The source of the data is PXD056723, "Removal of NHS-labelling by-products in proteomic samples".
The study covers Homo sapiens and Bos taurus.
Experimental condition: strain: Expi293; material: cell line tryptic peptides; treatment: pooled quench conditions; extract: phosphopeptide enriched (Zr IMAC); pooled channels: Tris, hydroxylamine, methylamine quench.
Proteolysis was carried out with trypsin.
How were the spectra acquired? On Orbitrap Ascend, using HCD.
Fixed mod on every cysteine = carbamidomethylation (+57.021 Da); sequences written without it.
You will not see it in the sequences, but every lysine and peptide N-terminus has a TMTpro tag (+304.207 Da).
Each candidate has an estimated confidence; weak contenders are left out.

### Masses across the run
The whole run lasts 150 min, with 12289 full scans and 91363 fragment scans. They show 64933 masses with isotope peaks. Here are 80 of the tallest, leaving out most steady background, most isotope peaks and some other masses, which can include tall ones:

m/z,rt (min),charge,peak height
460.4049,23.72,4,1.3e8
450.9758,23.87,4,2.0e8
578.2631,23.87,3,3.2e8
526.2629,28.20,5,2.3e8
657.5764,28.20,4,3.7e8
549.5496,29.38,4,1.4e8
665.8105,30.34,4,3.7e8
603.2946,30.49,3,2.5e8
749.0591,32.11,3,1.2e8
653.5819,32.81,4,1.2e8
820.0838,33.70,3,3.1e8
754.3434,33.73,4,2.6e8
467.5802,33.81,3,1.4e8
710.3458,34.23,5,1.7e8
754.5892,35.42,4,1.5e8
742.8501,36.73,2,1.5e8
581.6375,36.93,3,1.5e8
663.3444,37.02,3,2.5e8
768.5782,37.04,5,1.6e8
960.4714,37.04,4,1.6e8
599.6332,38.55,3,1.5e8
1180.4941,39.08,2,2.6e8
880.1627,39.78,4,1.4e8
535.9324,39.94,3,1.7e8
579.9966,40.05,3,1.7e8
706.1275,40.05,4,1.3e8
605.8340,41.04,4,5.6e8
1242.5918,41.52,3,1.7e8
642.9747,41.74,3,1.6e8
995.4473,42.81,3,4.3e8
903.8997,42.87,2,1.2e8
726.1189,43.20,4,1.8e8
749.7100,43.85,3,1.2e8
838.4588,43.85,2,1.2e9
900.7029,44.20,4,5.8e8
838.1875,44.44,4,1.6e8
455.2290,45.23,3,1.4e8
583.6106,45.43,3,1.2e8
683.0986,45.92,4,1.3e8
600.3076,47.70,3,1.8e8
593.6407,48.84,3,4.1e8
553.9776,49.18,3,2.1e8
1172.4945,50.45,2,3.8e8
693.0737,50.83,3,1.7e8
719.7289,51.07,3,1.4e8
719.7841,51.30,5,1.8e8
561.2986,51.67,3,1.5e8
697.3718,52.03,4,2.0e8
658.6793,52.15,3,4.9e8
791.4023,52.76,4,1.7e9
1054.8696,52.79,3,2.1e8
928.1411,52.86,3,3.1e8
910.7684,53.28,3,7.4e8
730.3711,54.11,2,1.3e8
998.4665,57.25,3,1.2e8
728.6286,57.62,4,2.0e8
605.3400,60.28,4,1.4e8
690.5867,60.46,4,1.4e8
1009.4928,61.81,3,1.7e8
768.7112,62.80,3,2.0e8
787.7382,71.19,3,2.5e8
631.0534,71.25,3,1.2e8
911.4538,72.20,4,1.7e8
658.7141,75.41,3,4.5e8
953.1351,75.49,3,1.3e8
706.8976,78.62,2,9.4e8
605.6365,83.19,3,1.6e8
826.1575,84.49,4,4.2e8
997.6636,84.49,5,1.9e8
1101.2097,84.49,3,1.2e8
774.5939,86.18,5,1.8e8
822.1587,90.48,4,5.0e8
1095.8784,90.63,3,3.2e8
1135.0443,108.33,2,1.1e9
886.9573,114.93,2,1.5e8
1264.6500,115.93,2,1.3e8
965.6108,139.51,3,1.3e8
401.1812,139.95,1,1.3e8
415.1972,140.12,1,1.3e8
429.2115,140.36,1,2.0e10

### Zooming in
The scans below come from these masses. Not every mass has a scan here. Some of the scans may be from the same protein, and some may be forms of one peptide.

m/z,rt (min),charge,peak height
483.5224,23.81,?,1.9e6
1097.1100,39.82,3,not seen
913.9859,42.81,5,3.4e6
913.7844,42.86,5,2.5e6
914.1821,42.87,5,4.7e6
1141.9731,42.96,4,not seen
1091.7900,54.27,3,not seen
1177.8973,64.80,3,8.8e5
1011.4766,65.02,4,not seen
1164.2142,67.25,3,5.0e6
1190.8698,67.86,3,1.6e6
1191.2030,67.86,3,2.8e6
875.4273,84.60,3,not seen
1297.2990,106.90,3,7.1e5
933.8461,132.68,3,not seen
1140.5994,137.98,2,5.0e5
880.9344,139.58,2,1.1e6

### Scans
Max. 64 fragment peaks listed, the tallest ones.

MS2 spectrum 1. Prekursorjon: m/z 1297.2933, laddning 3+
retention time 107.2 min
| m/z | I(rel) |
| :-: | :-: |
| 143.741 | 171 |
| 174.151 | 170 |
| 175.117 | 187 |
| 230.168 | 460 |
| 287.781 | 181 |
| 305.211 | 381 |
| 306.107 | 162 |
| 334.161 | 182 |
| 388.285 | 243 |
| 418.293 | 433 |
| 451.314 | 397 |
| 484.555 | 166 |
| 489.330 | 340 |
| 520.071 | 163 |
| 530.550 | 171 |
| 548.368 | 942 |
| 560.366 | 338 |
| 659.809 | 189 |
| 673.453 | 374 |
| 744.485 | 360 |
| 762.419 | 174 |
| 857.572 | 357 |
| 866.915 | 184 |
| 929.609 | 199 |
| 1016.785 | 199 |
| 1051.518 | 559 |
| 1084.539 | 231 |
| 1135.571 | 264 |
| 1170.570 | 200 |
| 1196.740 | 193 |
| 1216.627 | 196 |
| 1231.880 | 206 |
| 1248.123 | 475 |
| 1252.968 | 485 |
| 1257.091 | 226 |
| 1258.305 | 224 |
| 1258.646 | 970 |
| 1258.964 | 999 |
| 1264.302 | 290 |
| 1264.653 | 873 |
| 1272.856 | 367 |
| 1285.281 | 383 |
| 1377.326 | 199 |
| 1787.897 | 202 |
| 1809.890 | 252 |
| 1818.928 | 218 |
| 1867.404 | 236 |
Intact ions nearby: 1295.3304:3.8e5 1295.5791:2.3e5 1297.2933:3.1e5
Likeliest peptide: not identified

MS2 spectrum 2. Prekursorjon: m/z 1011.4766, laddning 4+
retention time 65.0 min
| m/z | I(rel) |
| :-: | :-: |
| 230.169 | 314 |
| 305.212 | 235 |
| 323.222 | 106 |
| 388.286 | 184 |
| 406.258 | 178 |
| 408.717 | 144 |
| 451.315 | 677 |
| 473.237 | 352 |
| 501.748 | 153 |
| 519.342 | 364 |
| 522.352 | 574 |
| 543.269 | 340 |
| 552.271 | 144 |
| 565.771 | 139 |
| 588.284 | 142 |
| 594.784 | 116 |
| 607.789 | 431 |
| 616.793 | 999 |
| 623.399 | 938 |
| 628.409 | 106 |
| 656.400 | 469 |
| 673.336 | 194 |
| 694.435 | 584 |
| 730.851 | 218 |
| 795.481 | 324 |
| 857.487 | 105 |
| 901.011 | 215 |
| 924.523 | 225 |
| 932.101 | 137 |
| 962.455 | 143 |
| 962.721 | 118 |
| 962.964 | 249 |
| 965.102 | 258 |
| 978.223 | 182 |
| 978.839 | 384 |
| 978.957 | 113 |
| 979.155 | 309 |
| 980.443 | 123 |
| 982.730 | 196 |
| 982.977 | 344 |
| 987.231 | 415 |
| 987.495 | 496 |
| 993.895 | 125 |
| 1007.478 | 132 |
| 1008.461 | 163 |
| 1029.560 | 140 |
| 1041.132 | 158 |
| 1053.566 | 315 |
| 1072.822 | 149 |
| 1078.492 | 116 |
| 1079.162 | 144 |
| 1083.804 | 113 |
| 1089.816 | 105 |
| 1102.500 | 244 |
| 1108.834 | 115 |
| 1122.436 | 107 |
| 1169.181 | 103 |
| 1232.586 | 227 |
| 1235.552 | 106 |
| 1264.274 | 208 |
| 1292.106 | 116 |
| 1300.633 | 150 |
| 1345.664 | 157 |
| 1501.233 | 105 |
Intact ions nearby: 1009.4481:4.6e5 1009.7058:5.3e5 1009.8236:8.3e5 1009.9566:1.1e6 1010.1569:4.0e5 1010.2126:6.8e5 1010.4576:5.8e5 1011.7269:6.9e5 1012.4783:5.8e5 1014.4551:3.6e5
Likeliest peptide: TLHCEGTEINS(ph)DDEQESKEVEETATAK
Conf.: 0.85
Lower-ranked matches: TLHCEGTEINSDDEQES(ph)KEVEETATAK (0.10)
These differ only in where the modification sits.
Assignments for the leading candidate:
ion	m/z
whole tag	305.212
b1	406.258
b4²⁺	408.717
y1	451.315
b5²⁺	473.237
b6²⁺	501.748
b2	519.342
y2	522.352
b7-H2O²⁺	543.269
b7²⁺	552.271
b8-H2O²⁺	607.789
b8²⁺	616.793
y3	623.399
a3	628.409
b3	656.400
b9²⁺	673.336
y4	694.435
y5	795.481
y10²⁺	857.487
y11²⁺	901.011
y6	924.523
y13²⁺	1029.560
y7	1053.566
b8	1232.586
y18-H3PO4²⁺	1300.633
b9	1345.664

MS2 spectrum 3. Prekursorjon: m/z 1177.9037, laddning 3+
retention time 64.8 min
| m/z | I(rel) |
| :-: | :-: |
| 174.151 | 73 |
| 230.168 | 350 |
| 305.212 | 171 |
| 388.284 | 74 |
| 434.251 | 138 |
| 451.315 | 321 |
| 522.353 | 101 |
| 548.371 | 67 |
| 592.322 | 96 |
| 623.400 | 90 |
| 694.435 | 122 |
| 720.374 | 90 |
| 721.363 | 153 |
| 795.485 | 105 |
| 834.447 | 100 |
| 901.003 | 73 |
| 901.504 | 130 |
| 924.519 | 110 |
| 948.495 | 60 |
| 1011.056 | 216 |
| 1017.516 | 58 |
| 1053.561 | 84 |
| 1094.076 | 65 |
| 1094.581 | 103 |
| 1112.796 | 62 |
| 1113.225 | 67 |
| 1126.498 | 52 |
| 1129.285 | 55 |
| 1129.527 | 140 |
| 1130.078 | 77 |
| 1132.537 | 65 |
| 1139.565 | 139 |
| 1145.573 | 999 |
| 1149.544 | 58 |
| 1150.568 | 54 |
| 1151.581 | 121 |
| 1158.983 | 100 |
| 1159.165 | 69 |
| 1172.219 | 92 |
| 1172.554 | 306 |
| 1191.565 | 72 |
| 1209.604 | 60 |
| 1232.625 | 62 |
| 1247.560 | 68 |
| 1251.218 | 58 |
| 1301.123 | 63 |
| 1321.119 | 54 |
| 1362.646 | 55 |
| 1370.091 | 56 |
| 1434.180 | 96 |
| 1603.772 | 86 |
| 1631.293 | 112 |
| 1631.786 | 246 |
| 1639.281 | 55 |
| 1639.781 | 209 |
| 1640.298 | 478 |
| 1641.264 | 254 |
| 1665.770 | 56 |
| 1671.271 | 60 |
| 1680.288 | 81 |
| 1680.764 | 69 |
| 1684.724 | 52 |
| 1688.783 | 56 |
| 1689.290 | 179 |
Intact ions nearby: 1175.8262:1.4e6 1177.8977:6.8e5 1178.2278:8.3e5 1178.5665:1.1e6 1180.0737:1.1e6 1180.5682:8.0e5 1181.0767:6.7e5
Compared with scan 2, the neutral mass is about 511.19 Da lighter. Shared peaks include scan 2's y1, y2, y3, y4, y5, y6, y7 and y11²⁺.
Likeliest peptide: EGTEINS(ph)DDEQESKEVEETATAK
Conf.: 0.98
Lower-ranked matches: -
Assignments:
ion	m/z
whole tag	305.212
b1	434.251
y1	451.315
y2	522.353
b3	592.322
y3	623.400
y4	694.435
b4	721.363
y5	795.485
b5	834.447
y11²⁺	901.003
y11²⁺+i	901.504
y6	924.519
b6	948.495
b7-H3PO4	1017.516
y7	1053.561
y14²⁺	1094.076
y14²⁺+i	1094.581
b8-H3PO4	1132.537
y15²⁺	1151.581
prec-NH3³⁺	1172.219
prec-NH3³⁺+i	1172.554
b9-H3PO4	1247.560

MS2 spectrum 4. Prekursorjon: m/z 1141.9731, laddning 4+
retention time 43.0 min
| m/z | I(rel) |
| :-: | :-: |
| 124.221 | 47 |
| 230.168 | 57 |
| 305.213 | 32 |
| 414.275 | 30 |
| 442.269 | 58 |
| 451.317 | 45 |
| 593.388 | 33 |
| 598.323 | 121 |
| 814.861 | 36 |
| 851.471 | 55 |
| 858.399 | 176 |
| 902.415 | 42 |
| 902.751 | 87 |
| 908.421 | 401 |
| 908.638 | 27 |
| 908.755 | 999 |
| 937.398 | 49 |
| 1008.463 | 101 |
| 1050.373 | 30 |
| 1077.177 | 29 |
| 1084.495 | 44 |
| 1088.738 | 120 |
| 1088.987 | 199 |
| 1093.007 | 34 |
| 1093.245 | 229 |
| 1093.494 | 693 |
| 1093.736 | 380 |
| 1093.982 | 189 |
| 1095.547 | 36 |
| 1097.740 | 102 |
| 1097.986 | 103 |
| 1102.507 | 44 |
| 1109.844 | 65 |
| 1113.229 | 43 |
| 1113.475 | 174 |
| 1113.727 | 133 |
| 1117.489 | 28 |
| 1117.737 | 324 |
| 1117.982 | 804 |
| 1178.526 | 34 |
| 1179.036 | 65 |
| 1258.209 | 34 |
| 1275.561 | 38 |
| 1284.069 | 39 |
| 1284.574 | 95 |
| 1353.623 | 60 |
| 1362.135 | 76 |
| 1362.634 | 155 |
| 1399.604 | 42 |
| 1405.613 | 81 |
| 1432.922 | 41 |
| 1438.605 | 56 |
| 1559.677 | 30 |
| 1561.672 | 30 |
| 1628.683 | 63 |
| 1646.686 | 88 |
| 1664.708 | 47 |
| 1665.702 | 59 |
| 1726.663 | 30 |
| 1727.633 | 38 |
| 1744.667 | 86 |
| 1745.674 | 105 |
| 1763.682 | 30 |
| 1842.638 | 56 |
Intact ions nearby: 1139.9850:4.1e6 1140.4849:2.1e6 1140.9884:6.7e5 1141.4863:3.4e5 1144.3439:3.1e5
Likeliest peptide: HSS(ph)PHQS(ph)EDEEDPRNGPLEEDGERYDEDEEAAK
Conf.: 0.65
Lower-ranked matches: HS(ph)SPHQS(ph)EDEEDPRNGPLEEDGERYDEDEEAAK (0.20); other (0.15)
These differ only in where the modification sits.
Assignments for the leading candidate:
ion	m/z
whole tag	305.213
a1	414.275
b1	442.269
y1	451.317
y3	593.388
b3-H3PO4	598.323
y5	851.471
y12²⁺	858.399
y21³⁺	908.421
y21³⁺+i	908.755
y7	1095.547
prec-H3PO4⁴⁺	1117.489
y18²⁺	1178.526
y18²⁺+i	1179.036
y21-NH3²⁺	1353.623
y21²⁺	1362.135
y21²⁺+i	1362.634
b26-H2O²⁺	1726.663
b11	1727.633
b12-H3PO4	1744.667
y27-NH3²⁺	1745.674
b12	1842.638

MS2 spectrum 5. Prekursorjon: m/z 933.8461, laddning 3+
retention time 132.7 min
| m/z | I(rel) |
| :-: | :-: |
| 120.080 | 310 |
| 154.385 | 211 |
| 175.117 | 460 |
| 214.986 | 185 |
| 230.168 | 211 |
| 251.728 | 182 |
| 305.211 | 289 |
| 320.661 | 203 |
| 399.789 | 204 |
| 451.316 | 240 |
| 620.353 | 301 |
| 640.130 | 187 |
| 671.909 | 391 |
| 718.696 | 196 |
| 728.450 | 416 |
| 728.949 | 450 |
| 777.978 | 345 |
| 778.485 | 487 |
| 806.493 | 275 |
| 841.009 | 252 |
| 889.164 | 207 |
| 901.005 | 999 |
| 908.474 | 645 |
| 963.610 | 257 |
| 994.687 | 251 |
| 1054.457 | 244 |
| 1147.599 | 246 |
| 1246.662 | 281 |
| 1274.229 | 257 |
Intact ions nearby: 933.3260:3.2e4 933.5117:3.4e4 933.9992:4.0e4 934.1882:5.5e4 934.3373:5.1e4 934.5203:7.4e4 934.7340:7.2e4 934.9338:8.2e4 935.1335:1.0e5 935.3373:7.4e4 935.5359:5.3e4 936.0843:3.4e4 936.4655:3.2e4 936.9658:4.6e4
Likeliest peptide: KLYESLLVGS(ph)LPDMNK
Conf.: 0.90
Lower-ranked matches: -
Assignments:
ion	m/z
whole tag	305.211
y1	451.316
b6²⁺	671.909
b7²⁺	728.450
b7²⁺+i	728.949
b8²⁺	777.978
b8²⁺+i	778.485
b9²⁺	806.493
b10-H3PO4²⁺	841.009
y5	908.474
y8-H3PO4	1147.599
y9-H3PO4	1246.662

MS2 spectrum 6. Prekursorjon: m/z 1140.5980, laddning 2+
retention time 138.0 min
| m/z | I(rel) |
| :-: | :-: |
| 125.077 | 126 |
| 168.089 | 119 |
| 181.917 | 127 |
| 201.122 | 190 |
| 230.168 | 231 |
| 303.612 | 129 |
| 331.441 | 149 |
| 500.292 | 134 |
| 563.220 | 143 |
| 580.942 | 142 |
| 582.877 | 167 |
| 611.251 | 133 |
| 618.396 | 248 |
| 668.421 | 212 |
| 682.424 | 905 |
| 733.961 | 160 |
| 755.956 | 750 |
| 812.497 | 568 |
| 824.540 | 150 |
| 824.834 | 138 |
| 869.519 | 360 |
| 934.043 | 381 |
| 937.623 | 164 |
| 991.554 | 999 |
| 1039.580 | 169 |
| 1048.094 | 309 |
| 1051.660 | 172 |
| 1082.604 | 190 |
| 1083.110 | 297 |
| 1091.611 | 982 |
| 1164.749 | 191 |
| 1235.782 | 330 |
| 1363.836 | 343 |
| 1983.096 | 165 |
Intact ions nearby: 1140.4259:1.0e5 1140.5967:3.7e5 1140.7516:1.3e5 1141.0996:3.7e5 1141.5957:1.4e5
Likeliest peptide: SKLNLAQFLNEDLS(ph)
Conf.: 0.99
Lower-ranked matches: -
Assignments:
ion	m/z
y2-H3PO4	201.122
b7²⁺	682.424
b8²⁺	755.956
b9²⁺	812.497
b2	824.540
b10²⁺	869.519
b11²⁺	934.043
b3	937.623
b12²⁺	991.554
b13-NH3²⁺	1039.580
b13²⁺	1048.094
b4	1051.660
prec-H3PO4²⁺	1091.611
b5	1164.749
b6	1235.782
b7	1363.836

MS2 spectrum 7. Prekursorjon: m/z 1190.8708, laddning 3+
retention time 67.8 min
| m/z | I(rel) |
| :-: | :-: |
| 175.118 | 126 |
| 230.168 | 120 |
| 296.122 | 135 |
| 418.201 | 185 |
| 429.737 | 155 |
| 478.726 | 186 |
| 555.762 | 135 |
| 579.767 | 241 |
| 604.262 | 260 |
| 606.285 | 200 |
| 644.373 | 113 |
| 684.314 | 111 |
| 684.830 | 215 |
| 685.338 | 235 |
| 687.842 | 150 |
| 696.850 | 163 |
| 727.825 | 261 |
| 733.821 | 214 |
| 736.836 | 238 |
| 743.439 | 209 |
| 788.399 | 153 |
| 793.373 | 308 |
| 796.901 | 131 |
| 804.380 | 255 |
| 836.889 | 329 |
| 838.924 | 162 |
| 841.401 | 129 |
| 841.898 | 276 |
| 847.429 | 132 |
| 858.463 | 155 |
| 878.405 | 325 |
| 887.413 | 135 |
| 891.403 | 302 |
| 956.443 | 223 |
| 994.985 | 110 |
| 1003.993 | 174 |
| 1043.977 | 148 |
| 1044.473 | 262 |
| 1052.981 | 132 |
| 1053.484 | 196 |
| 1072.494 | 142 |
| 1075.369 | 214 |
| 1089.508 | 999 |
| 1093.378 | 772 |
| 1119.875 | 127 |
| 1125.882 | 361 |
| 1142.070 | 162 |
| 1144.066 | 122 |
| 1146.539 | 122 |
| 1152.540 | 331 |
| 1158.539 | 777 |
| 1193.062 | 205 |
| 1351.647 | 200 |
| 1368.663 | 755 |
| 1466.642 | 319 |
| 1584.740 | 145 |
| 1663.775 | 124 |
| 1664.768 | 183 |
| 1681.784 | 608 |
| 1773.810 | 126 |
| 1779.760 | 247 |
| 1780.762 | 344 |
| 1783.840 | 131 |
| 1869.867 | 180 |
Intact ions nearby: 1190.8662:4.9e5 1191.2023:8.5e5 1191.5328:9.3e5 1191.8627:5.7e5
Likeliest peptide: RNS(ph)VDTATSSSLSTPSEPLS(ph)PTSSLGEERN
Conf.: 0.99
Lower-ranked matches: -
Assignments:
ion	m/z
y3	418.201
b5-H3PO4²⁺	429.737
b5²⁺	478.726
b7-H2O²⁺	555.762
y11-H3PO4²⁺	579.767
y5	604.262
b8-H2O²⁺	606.285
b3-H3PO4	644.373
y13-H3PO4²⁺	684.830
y13-H3PO4²⁺+i	685.338
b11-H3PO4²⁺	696.850
y13²⁺	733.821
b11-H2O²⁺	736.836
b4-H3PO4	743.439
b12-H2O²⁺	793.373
b13-H3PO4²⁺	796.901
y7	804.380
b13-H2O²⁺	836.889
y16-H3PO4²⁺	841.401
b14-H3PO4²⁺	847.429
b5-H3PO4	858.463
b14-H2O²⁺	887.413
y8	891.403
b5	956.443
b17-H3PO4²⁺	1003.993
b17-H2O²⁺	1043.977
b17-NH3²⁺	1044.473
b17²⁺	1052.981
b17²⁺+i	1053.484
y10	1089.508
y11-H3PO4	1158.539
y13-H3PO4	1368.663
y13	1466.642
y15-H3PO4	1584.740
y16-H3PO4	1681.784
b14-H2O	1773.810
y16	1779.760
y16+i	1780.762
y18-H3PO4	1869.867

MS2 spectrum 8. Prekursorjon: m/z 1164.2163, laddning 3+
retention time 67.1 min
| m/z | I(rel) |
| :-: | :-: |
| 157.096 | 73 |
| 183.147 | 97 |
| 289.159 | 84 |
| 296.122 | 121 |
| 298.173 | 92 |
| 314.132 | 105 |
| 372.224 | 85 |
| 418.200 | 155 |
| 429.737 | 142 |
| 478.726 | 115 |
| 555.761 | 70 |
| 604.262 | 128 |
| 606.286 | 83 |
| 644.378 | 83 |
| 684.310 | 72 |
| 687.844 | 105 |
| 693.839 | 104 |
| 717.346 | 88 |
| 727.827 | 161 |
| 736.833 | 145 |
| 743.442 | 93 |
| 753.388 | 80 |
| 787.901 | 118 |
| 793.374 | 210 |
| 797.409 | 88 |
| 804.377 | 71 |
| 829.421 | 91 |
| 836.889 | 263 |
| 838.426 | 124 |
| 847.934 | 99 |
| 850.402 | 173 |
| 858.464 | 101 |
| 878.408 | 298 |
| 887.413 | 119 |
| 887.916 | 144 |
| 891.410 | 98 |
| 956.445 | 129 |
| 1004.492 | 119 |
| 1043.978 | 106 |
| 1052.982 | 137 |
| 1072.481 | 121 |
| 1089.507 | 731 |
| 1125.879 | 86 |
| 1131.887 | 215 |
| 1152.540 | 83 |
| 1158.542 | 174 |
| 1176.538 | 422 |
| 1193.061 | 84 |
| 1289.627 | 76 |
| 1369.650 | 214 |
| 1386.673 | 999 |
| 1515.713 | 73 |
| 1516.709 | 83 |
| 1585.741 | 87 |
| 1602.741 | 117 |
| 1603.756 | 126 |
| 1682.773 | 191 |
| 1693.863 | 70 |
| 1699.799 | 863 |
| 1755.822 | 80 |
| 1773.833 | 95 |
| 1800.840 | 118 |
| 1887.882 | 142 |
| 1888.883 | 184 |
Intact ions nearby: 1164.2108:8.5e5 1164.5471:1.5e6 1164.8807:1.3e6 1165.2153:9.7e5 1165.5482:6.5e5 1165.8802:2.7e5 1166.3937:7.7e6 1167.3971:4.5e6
Against scan 7, the neutral mass is about 79.96 Da lighter. Shared peaks include scan 7's b5, b5²⁺, b17²⁺, y3, y5, y7, y8 and y10. Shifted by that mass, divided by the ion's charge: scan 7's y13 to 1386.673, y13²⁺ to 693.839, y16 to 1699.799.
Likeliest peptide: RNS(ph)VDTATSSSLSTPSEPLSPTSSLGEERN
Conf.: 0.99
Lower-ranked matches: -
Assignments:
ion	m/z
y2	289.159
int PSE-H2O	296.122
int PLS	298.173
int PSE	314.132
b4-H3PO4²⁺	372.224
y3	418.200
b5-H3PO4²⁺	429.737
b5²⁺	478.726
b7-H2O²⁺	555.761
y5	604.262
b8-H2O²⁺	606.286
b3-H3PO4	644.378
y13²⁺	693.839
y6	717.346
b11-H2O²⁺	736.833
b4-H3PO4	743.442
b12-H3PO4²⁺	753.388
b12-H2O²⁺	793.374
y7	804.377
b13-H2O²⁺	836.889
y16²⁺	850.402
b5-H3PO4	858.464
b14-H2O²⁺	887.413
b14-H2O²⁺+i	887.916
y8	891.410
b5	956.445
b17-H2O²⁺	1043.978
b17²⁺	1052.982
y10-NH3	1072.481
y10	1089.507
prec-NH3³⁺	1158.542
y11	1176.538
y12	1289.627
y13-NH3	1369.650
y13	1386.673
y14	1515.713
y14+i	1516.709
b12-H2O	1585.741
y15	1602.741
b12	1603.756
y16-NH3	1682.773
b14-H3PO4	1693.863
y16	1699.799
b14-H2O	1773.833
y17	1800.840
y18	1887.882
b15	1888.883

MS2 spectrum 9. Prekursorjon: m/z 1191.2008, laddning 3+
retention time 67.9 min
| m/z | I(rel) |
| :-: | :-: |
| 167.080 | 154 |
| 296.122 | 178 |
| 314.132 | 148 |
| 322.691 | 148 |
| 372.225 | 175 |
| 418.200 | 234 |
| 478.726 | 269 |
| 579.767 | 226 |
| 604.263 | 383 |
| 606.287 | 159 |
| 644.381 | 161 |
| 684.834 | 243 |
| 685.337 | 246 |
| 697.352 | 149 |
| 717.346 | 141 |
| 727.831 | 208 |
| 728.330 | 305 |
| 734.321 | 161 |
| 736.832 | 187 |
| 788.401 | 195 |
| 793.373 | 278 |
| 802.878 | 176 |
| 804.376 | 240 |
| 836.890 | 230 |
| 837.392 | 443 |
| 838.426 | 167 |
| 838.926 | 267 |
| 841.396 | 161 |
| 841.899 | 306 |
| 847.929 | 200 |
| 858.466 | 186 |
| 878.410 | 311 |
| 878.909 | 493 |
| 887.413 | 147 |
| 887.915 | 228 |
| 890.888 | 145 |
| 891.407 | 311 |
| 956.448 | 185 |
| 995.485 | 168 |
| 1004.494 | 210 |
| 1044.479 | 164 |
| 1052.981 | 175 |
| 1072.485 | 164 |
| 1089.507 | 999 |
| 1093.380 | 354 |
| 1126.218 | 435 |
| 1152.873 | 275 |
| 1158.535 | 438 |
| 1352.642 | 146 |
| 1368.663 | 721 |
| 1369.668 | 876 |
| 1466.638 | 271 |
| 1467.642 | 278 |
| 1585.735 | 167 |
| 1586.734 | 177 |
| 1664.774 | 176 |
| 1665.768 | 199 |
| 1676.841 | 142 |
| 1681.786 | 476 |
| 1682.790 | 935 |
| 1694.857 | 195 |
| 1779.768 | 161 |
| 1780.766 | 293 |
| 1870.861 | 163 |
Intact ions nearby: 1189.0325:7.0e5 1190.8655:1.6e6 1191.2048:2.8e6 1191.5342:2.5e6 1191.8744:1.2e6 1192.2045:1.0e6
Likeliest peptide: RNS(ph)VDTATSSSLSTPSEPLS(ph)PTSSLGEERN isolated at M+1
Conf.: 0.90
Lower-ranked matches: -
Assignments:
ion	m/z
int PSE-H2O	296.122
int PSE	314.132
b3-H3PO4²⁺	322.691
b4-H3PO4²⁺	372.225
y3	418.200
b5²⁺	478.726
y11-H3PO4²⁺	579.767
y5	604.263
b8-H2O²⁺	606.287
y13-H3PO4²⁺	684.834
y13-H3PO4²⁺+i	685.337
y6	717.346
b11-H2O²⁺	736.832
b12-H2O²⁺	793.373
y7	804.376
b13-H2O²⁺	836.890
b13-H2O²⁺+i	837.392
y16-H3PO4²⁺	841.396
y16-H3PO4²⁺+i	841.899
b5-H3PO4	858.466
b14-H2O²⁺	887.413
b14-H2O²⁺+i	887.915
y8	891.407
b5	956.448
b17²⁺	1052.981
y10-NH3	1072.485
y10	1089.507
y11-H3PO4	1158.535
y13-H3PO4	1368.663
y13-H3PO4+i	1369.668
y13	1466.638
y13+i	1467.642
b12-H2O	1585.735
b12-NH3	1586.734
y16-H3PO4	1681.786
y16-H3PO4+i	1682.790
y16	1779.768
y16+i	1780.766
b15-H2O	1870.861

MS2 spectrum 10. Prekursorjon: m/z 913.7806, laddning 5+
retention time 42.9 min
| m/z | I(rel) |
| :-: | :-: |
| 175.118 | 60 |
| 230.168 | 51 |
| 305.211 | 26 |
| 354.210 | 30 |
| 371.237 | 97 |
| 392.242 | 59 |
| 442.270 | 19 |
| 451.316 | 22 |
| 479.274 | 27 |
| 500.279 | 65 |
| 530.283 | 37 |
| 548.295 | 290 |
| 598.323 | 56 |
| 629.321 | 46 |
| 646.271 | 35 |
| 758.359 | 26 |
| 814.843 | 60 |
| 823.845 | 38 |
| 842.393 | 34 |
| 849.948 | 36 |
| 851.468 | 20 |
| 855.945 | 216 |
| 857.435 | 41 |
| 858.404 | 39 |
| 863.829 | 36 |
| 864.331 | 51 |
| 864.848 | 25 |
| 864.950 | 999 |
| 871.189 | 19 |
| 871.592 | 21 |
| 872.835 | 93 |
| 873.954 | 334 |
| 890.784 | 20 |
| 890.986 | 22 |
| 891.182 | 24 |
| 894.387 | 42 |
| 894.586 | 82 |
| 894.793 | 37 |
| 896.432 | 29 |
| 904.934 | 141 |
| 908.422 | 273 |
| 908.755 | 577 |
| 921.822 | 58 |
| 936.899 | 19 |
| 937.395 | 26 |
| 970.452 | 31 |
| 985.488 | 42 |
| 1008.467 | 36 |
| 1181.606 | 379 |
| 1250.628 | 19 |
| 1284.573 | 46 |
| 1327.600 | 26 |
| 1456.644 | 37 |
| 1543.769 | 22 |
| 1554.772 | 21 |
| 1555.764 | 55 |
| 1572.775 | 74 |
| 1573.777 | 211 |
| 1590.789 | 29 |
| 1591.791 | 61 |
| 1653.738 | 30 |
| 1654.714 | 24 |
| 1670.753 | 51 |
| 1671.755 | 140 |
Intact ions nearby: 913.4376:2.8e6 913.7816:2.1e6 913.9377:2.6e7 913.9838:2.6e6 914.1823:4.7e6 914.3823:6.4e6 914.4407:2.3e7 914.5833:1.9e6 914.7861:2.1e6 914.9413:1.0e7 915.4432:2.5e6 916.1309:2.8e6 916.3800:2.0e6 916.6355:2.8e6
Likeliest peptide: HSS(ph)PHQS(ph)EDEEDPRNGPLEEDGERYDEDEEAAK
Conf.: 0.65
Lower-ranked matches: HS(ph)SPHQS(ph)EDEEDPRNGPLEEDGERYDEDEEAAK (0.25); other (0.10)
These differ only in where the modification sits.
Assignments for the leading candidate:
ion	m/z
whole tag	305.211
b1	442.270
y1	451.316
b3-H3PO4	598.323
y5	851.468
y12²⁺	858.404
b11²⁺	864.331
b12-H3PO4²⁺	872.835
y21³⁺	908.422
y21³⁺+i	908.755
b12²⁺	921.822
y26²⁺	1670.753

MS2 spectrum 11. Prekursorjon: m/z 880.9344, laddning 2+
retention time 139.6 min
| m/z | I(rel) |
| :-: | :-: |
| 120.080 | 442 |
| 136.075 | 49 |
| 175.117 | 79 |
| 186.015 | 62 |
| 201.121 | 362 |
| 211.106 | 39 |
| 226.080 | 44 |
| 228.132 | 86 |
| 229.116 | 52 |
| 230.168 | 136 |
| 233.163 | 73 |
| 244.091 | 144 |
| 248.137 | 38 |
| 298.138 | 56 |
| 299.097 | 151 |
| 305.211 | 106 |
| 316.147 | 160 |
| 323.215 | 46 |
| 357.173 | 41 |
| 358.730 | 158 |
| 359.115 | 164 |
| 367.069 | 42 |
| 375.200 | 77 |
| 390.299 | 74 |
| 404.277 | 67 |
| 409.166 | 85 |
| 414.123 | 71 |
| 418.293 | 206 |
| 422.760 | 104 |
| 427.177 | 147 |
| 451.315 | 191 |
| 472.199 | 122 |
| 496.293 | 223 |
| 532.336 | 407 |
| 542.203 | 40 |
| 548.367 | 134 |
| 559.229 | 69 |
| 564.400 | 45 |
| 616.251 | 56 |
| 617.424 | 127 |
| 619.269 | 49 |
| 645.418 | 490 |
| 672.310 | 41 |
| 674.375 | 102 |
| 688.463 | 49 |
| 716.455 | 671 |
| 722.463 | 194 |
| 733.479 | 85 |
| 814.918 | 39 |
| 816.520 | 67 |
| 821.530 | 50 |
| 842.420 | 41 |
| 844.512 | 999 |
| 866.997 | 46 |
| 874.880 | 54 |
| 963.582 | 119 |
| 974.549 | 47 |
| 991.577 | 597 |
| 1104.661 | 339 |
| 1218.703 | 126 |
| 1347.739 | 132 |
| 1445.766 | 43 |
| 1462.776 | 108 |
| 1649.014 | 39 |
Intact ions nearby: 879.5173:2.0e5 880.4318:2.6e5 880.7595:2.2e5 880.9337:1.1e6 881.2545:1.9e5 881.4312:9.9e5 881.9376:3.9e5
Against scan 6, the neutral mass is about 519.33 Da lighter. Moved by the same mass: scan 6's b3 to 418.293 (b1 here), b4 to 532.336 (b2 here), b5 to 645.418 (b3 here), b6 to 716.455 (b4 here), b7 to 844.512 (b5 here).
Likeliest peptide: LNLAQFLNEDLS(ph)
Conf.: 0.99
Lower-ranked matches: -
Assignments:
ion	m/z
immonium F	120.080
y1	186.015
y2-H3PO4	201.121
int NE-H2O	226.080
int NL	228.132
int DL	229.116
int NE	244.091
y2	299.097
whole tag	305.211
y3-H3PO4	316.147
int LNE	357.173
int NED	359.115
int FLN	375.200
a1	390.299
y3	414.123
b1	418.293
int LNED	472.199
b2	532.336
y5-H3PO4	559.229
a3	617.424
b3	645.418
y6-H3PO4	672.310
a4	688.463
b4	716.455
a5	816.520
b5	844.512
a6	963.582
b6-NH3	974.549
b6	991.577
b7	1104.661
b8	1218.703
b9	1347.739
b10	1462.776

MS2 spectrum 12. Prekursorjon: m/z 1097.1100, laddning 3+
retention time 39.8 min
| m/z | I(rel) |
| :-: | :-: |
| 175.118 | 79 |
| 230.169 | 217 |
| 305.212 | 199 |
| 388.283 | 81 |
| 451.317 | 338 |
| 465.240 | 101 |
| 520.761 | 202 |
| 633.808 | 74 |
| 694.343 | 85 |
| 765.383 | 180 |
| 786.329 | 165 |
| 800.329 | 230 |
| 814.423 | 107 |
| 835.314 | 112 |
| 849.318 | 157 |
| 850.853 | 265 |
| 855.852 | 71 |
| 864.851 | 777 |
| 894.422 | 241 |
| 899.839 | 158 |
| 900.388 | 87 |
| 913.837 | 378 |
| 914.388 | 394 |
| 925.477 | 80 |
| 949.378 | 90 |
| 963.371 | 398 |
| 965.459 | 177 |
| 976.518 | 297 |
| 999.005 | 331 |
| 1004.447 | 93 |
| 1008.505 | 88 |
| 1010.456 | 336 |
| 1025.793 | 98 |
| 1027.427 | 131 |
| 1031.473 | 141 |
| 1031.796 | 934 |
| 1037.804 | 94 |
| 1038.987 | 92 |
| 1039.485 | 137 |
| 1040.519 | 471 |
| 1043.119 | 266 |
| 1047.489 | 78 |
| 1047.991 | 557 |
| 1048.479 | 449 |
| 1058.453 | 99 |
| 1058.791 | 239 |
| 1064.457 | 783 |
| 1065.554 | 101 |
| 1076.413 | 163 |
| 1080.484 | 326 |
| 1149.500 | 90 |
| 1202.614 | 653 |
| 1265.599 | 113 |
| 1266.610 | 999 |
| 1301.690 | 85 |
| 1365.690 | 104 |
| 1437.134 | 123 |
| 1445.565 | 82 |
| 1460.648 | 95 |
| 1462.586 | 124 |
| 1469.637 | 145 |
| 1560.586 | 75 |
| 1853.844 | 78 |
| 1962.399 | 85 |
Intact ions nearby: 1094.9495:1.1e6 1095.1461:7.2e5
Likeliest peptide: CQTAEADS(ph)ES(ph)DHEVPEPESEM(ox)K
Conf.: 0.99
Lower-ranked matches: -
Assignments:
ion	m/z
whole tag	305.212
y1	451.317
b1	465.240
y6²⁺	520.761
y8²⁺	633.808
b3	694.343
b4	765.383
y4	814.423
b12-H3PO4²⁺	849.318
b5	894.422
b13-H3PO4²⁺	913.837
b14-H3PO4²⁺	963.371
b6	965.459
y6-CH4SO	976.518
y6	1040.519
prec-H3PO4³⁺	1064.457
b16-H3PO4²⁺	1076.413
b7	1080.484
b8-H3PO4	1149.500
y8-CH4SO	1202.614
y8	1266.610

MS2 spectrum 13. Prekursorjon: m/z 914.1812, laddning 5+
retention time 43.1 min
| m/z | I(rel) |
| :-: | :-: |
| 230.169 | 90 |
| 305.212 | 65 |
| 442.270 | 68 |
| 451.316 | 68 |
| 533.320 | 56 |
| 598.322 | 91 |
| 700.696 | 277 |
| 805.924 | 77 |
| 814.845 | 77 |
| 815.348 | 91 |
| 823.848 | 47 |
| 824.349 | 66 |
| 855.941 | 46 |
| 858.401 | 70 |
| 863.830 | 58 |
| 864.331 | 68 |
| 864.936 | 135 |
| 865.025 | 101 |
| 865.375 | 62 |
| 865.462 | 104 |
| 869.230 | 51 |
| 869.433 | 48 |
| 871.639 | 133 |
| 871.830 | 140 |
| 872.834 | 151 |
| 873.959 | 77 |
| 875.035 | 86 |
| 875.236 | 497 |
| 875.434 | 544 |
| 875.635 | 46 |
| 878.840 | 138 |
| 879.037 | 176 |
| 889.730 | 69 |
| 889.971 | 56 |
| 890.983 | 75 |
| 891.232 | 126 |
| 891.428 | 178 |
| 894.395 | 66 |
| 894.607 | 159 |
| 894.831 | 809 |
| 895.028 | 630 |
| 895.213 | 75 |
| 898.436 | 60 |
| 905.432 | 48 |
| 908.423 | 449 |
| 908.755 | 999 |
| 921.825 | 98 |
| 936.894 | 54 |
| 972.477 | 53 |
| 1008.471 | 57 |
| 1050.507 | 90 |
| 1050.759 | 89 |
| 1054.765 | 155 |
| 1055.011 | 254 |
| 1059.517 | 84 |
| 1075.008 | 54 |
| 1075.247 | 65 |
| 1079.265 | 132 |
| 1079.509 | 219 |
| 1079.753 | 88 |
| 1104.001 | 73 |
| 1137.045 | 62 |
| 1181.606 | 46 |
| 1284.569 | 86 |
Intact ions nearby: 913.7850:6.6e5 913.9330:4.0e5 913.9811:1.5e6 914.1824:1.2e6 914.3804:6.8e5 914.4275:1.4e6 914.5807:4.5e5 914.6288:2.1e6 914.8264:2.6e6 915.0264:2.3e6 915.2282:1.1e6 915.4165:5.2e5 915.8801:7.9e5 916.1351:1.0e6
Likeliest peptide: HSS(ph)PHQS(ph)EDEEDPRNGPLEEDGERYDEDEEAAK isolated at M+2
Conf.: 0.35
Lower-ranked matches: HS(ph)SPHQS(ph)EDEEDPRN(deam)GPLEEDGERYDEDEEAAK isolated at M+1 (0.10); HS(ph)SPHQS(ph)EDEEDPRNGPLEEDGERYDEDEEAAK isolated at M+2 (0.10); other (0.45)
Assignments for the leading candidate:
ion	m/z
whole tag	305.212
b1	442.270
y1	451.316
b3-H3PO4	598.322
y12²⁺	858.401
b12-H3PO4²⁺	872.834
y21³⁺	908.423
y21³⁺+i	908.755
b12²⁺	921.825

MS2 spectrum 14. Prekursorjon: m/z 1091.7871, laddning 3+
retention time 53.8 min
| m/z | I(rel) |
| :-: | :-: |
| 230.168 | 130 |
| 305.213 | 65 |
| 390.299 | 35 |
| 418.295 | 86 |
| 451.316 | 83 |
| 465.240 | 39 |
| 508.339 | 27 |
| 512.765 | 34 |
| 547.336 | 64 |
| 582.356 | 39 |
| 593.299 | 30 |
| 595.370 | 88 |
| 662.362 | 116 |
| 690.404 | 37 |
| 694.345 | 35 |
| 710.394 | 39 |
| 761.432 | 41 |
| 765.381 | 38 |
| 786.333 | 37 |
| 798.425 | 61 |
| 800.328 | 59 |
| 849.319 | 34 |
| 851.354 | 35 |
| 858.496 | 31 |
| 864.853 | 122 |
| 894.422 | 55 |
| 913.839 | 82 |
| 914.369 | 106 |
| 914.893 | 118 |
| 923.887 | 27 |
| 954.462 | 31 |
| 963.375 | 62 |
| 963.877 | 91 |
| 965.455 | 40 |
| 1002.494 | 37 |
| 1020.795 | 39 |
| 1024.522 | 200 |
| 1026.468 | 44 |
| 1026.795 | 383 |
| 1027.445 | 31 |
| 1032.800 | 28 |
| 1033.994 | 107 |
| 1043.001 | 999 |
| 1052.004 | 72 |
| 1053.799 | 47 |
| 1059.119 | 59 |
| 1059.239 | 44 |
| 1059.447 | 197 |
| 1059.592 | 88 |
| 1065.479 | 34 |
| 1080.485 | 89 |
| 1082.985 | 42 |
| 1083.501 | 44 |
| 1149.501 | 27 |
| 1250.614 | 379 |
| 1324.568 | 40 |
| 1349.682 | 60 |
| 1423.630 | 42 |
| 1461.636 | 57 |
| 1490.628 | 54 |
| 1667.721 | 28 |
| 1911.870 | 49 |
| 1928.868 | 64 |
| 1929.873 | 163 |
Against scan 12, the neutral mass is about 15.97 Da lighter. The peaks in common include that scan's b1, b3, b4, b5, b6, b7 and y1. Moved by the same mass, divided by the ion's charge: that scan's y6²⁺ to 512.765, y8 to 1250.614.
Likeliest peptide: CQTAEADS(ph)ES(ph)DHEVPEPESEMK
Conf.: 0.99
Lower-ranked matches: -
Assignments:
ion	m/z
whole tag	305.213
y1	451.316
b1	465.240
y6²⁺	512.765
y2	582.356
b2	593.299
b3	694.345
b4	765.381
y4	798.425
b12-H3PO4²⁺	849.319
b5	894.422
b13-H3PO4²⁺	913.839
b14-H3PO4²⁺	963.375
b14-H3PO4²⁺+i	963.877
b6	965.455
y6	1024.522
prec-H3PO4³⁺	1059.119
prec-H3PO4³⁺+i	1059.447
b7	1080.485
b8-H3PO4	1149.501
y8	1250.614
y9	1349.682
y14-H3PO4	1928.868

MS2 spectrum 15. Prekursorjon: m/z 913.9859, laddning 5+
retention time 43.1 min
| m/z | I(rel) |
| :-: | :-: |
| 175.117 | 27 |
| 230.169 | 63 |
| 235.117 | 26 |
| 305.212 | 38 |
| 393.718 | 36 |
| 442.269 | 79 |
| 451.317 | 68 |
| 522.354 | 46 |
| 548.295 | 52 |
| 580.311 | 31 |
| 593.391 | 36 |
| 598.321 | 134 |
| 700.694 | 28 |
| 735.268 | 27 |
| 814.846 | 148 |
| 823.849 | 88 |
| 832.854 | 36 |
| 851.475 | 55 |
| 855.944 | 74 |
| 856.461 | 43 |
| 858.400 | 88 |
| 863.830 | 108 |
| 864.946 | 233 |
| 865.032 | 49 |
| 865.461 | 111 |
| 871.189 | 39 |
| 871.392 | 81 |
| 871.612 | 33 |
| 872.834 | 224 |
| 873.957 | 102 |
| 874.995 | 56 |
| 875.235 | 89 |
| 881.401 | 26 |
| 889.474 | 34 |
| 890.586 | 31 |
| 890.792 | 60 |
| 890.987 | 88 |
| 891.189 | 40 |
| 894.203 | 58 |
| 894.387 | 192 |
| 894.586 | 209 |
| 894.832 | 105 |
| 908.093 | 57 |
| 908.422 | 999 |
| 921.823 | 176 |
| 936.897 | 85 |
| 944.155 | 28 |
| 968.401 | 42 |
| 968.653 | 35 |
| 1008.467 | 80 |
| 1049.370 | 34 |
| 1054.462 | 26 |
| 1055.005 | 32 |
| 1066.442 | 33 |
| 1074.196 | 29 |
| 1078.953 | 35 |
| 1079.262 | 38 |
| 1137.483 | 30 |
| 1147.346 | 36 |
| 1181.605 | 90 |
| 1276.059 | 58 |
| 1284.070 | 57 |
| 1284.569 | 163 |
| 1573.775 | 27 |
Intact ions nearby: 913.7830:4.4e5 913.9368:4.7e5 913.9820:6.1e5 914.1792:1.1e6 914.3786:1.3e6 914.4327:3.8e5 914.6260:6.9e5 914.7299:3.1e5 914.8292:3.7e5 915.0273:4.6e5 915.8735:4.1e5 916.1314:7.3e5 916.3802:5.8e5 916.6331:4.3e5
Likeliest peptide: HSS(ph)PHQS(ph)EDEEDPRNGPLEEDGERYDEDEEAAK isolated at M+1
Conf.: 0.50
Lower-ranked matches: HSS(ph)PHQS(ph)EDEEDPRN(deam)GPLEEDGERYDEDEEAAK (0.20); HS(ph)SPHQS(ph)EDEEDPRNGPLEEDGERYDEDEEAAK isolated at M+1 (0.15); other (0.15)
Assignments for the leading candidate:
ion	m/z
whole tag	305.212
b1	442.269
y1	451.317
y2	522.354
y3	593.391
b3-H3PO4	598.321
b9²⁺	735.268
y5	851.475
y12²⁺	858.400
b12-H3PO4²⁺	872.834
y21³⁺	908.422
b12²⁺	921.823

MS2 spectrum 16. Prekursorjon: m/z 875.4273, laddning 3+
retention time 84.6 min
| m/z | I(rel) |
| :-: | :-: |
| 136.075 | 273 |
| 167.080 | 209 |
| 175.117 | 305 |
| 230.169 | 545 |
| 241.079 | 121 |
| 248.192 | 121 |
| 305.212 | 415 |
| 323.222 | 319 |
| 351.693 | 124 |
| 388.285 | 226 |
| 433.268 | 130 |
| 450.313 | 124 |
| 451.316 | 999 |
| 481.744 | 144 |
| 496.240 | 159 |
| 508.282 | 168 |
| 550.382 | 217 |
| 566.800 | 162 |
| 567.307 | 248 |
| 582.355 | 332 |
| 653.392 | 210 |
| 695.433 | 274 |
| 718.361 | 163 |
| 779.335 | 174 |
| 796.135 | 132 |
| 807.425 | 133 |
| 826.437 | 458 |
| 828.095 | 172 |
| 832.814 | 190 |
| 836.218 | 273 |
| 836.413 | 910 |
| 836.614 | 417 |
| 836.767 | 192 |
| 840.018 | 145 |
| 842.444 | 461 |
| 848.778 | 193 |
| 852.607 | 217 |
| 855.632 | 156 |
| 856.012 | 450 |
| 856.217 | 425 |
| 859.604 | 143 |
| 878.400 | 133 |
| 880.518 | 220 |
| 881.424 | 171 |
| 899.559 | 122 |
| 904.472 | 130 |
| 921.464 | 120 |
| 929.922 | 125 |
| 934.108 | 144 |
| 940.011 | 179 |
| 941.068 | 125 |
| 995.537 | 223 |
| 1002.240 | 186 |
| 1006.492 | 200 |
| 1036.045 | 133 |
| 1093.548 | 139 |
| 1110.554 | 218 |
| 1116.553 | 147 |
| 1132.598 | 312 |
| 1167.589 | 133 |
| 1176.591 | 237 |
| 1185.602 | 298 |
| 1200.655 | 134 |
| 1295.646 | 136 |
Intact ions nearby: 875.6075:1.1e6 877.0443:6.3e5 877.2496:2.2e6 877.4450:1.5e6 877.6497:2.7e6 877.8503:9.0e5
Likeliest peptide: TS(ph)QDYQALTVHDNLAMK isolated at M+1
Conf.: 0.45
Lower-ranked matches: TS(ph)QDYQ(deam)ALTVHDNLAMK (0.30); T(ph)SQDYQALTVHDNLAMK isolated at M+1 (0.10); other (0.15)
Assignments for the leading candidate:
ion	m/z
immonium Y	136.075
whole tag	305.212
y1	451.316
y7²⁺	566.800
y2	582.355
y3	653.392
b4-H3PO4	718.361
prec-H3PO4³⁺	842.444
y5	880.518
b5-H3PO4	881.424
y13²⁺	904.472
y6	995.537
y7	1132.598

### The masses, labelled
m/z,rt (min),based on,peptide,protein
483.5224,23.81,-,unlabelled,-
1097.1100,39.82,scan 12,CQTAEADS(ph)ES(ph)DHEVPEPESEM(ox)K,NCAPG
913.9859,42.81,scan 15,HSS(ph)PHQS(ph)EDEEDPRNGPLEEDGERYDEDEEAAK isolated at M+1 (modification uncertain),GYS1
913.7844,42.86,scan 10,HSS(ph)PHQS(ph)EDEEDPRNGPLEEDGERYDEDEEAAK (site uncertain),GYS1
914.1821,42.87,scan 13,HSS(ph)PHQS(ph)EDEEDPRNGPLEEDGERYDEDEEAAK isolated at M+2 (only a guess),"GYS1, if the peptide is right"
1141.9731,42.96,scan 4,HSS(ph)PHQS(ph)EDEEDPRNGPLEEDGERYDEDEEAAK (site uncertain),GYS1
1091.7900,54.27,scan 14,CQTAEADS(ph)ES(ph)DHEVPEPESEMK,NCAPG
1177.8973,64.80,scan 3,EGTEINS(ph)DDEQESKEVEETATAK,NCAPG
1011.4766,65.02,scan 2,TLHCEGTEINS(ph)DDEQESKEVEETATAK (site uncertain),NCAPG
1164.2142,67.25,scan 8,RNS(ph)VDTATSSSLSTPSEPLSPTSSLGEERN,GYS1
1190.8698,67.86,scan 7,RNS(ph)VDTATSSSLSTPSEPLS(ph)PTSSLGEERN,GYS1
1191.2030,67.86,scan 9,RNS(ph)VDTATSSSLSTPSEPLS(ph)PTSSLGEERN isolated at M+1,GYS1
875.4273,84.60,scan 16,TS(ph)QDYQALTVHDNLAMK isolated at M+1 (modification uncertain),NCAPG
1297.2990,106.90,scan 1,unlabelled,-
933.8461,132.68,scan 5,KLYESLLVGS(ph)LPDMNK,GYS1
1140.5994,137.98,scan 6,SKLNLAQFLNEDLS(ph),NCAPG
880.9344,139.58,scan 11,LNLAQFLNEDLS(ph),NCAPG

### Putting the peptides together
- Scans 2, 3, 6, 11, 12, 14 and 16: 6 peptides of Condensin complex subunit 3 (NCAPG, Q9BPX3). These scans cover residues 664-690, 817-833, 966-987 and 1002-1015 of its 1015 residues.
- Scans 4, 5, 7, 8, 9, 10 and 15: 3 peptides of Glycogen [starch] synthase, muscle (GYS1, P13807). These scans cover residues 403-418, 651-683 and 708-737 of its 737 residues. Scan 13 may belong here too.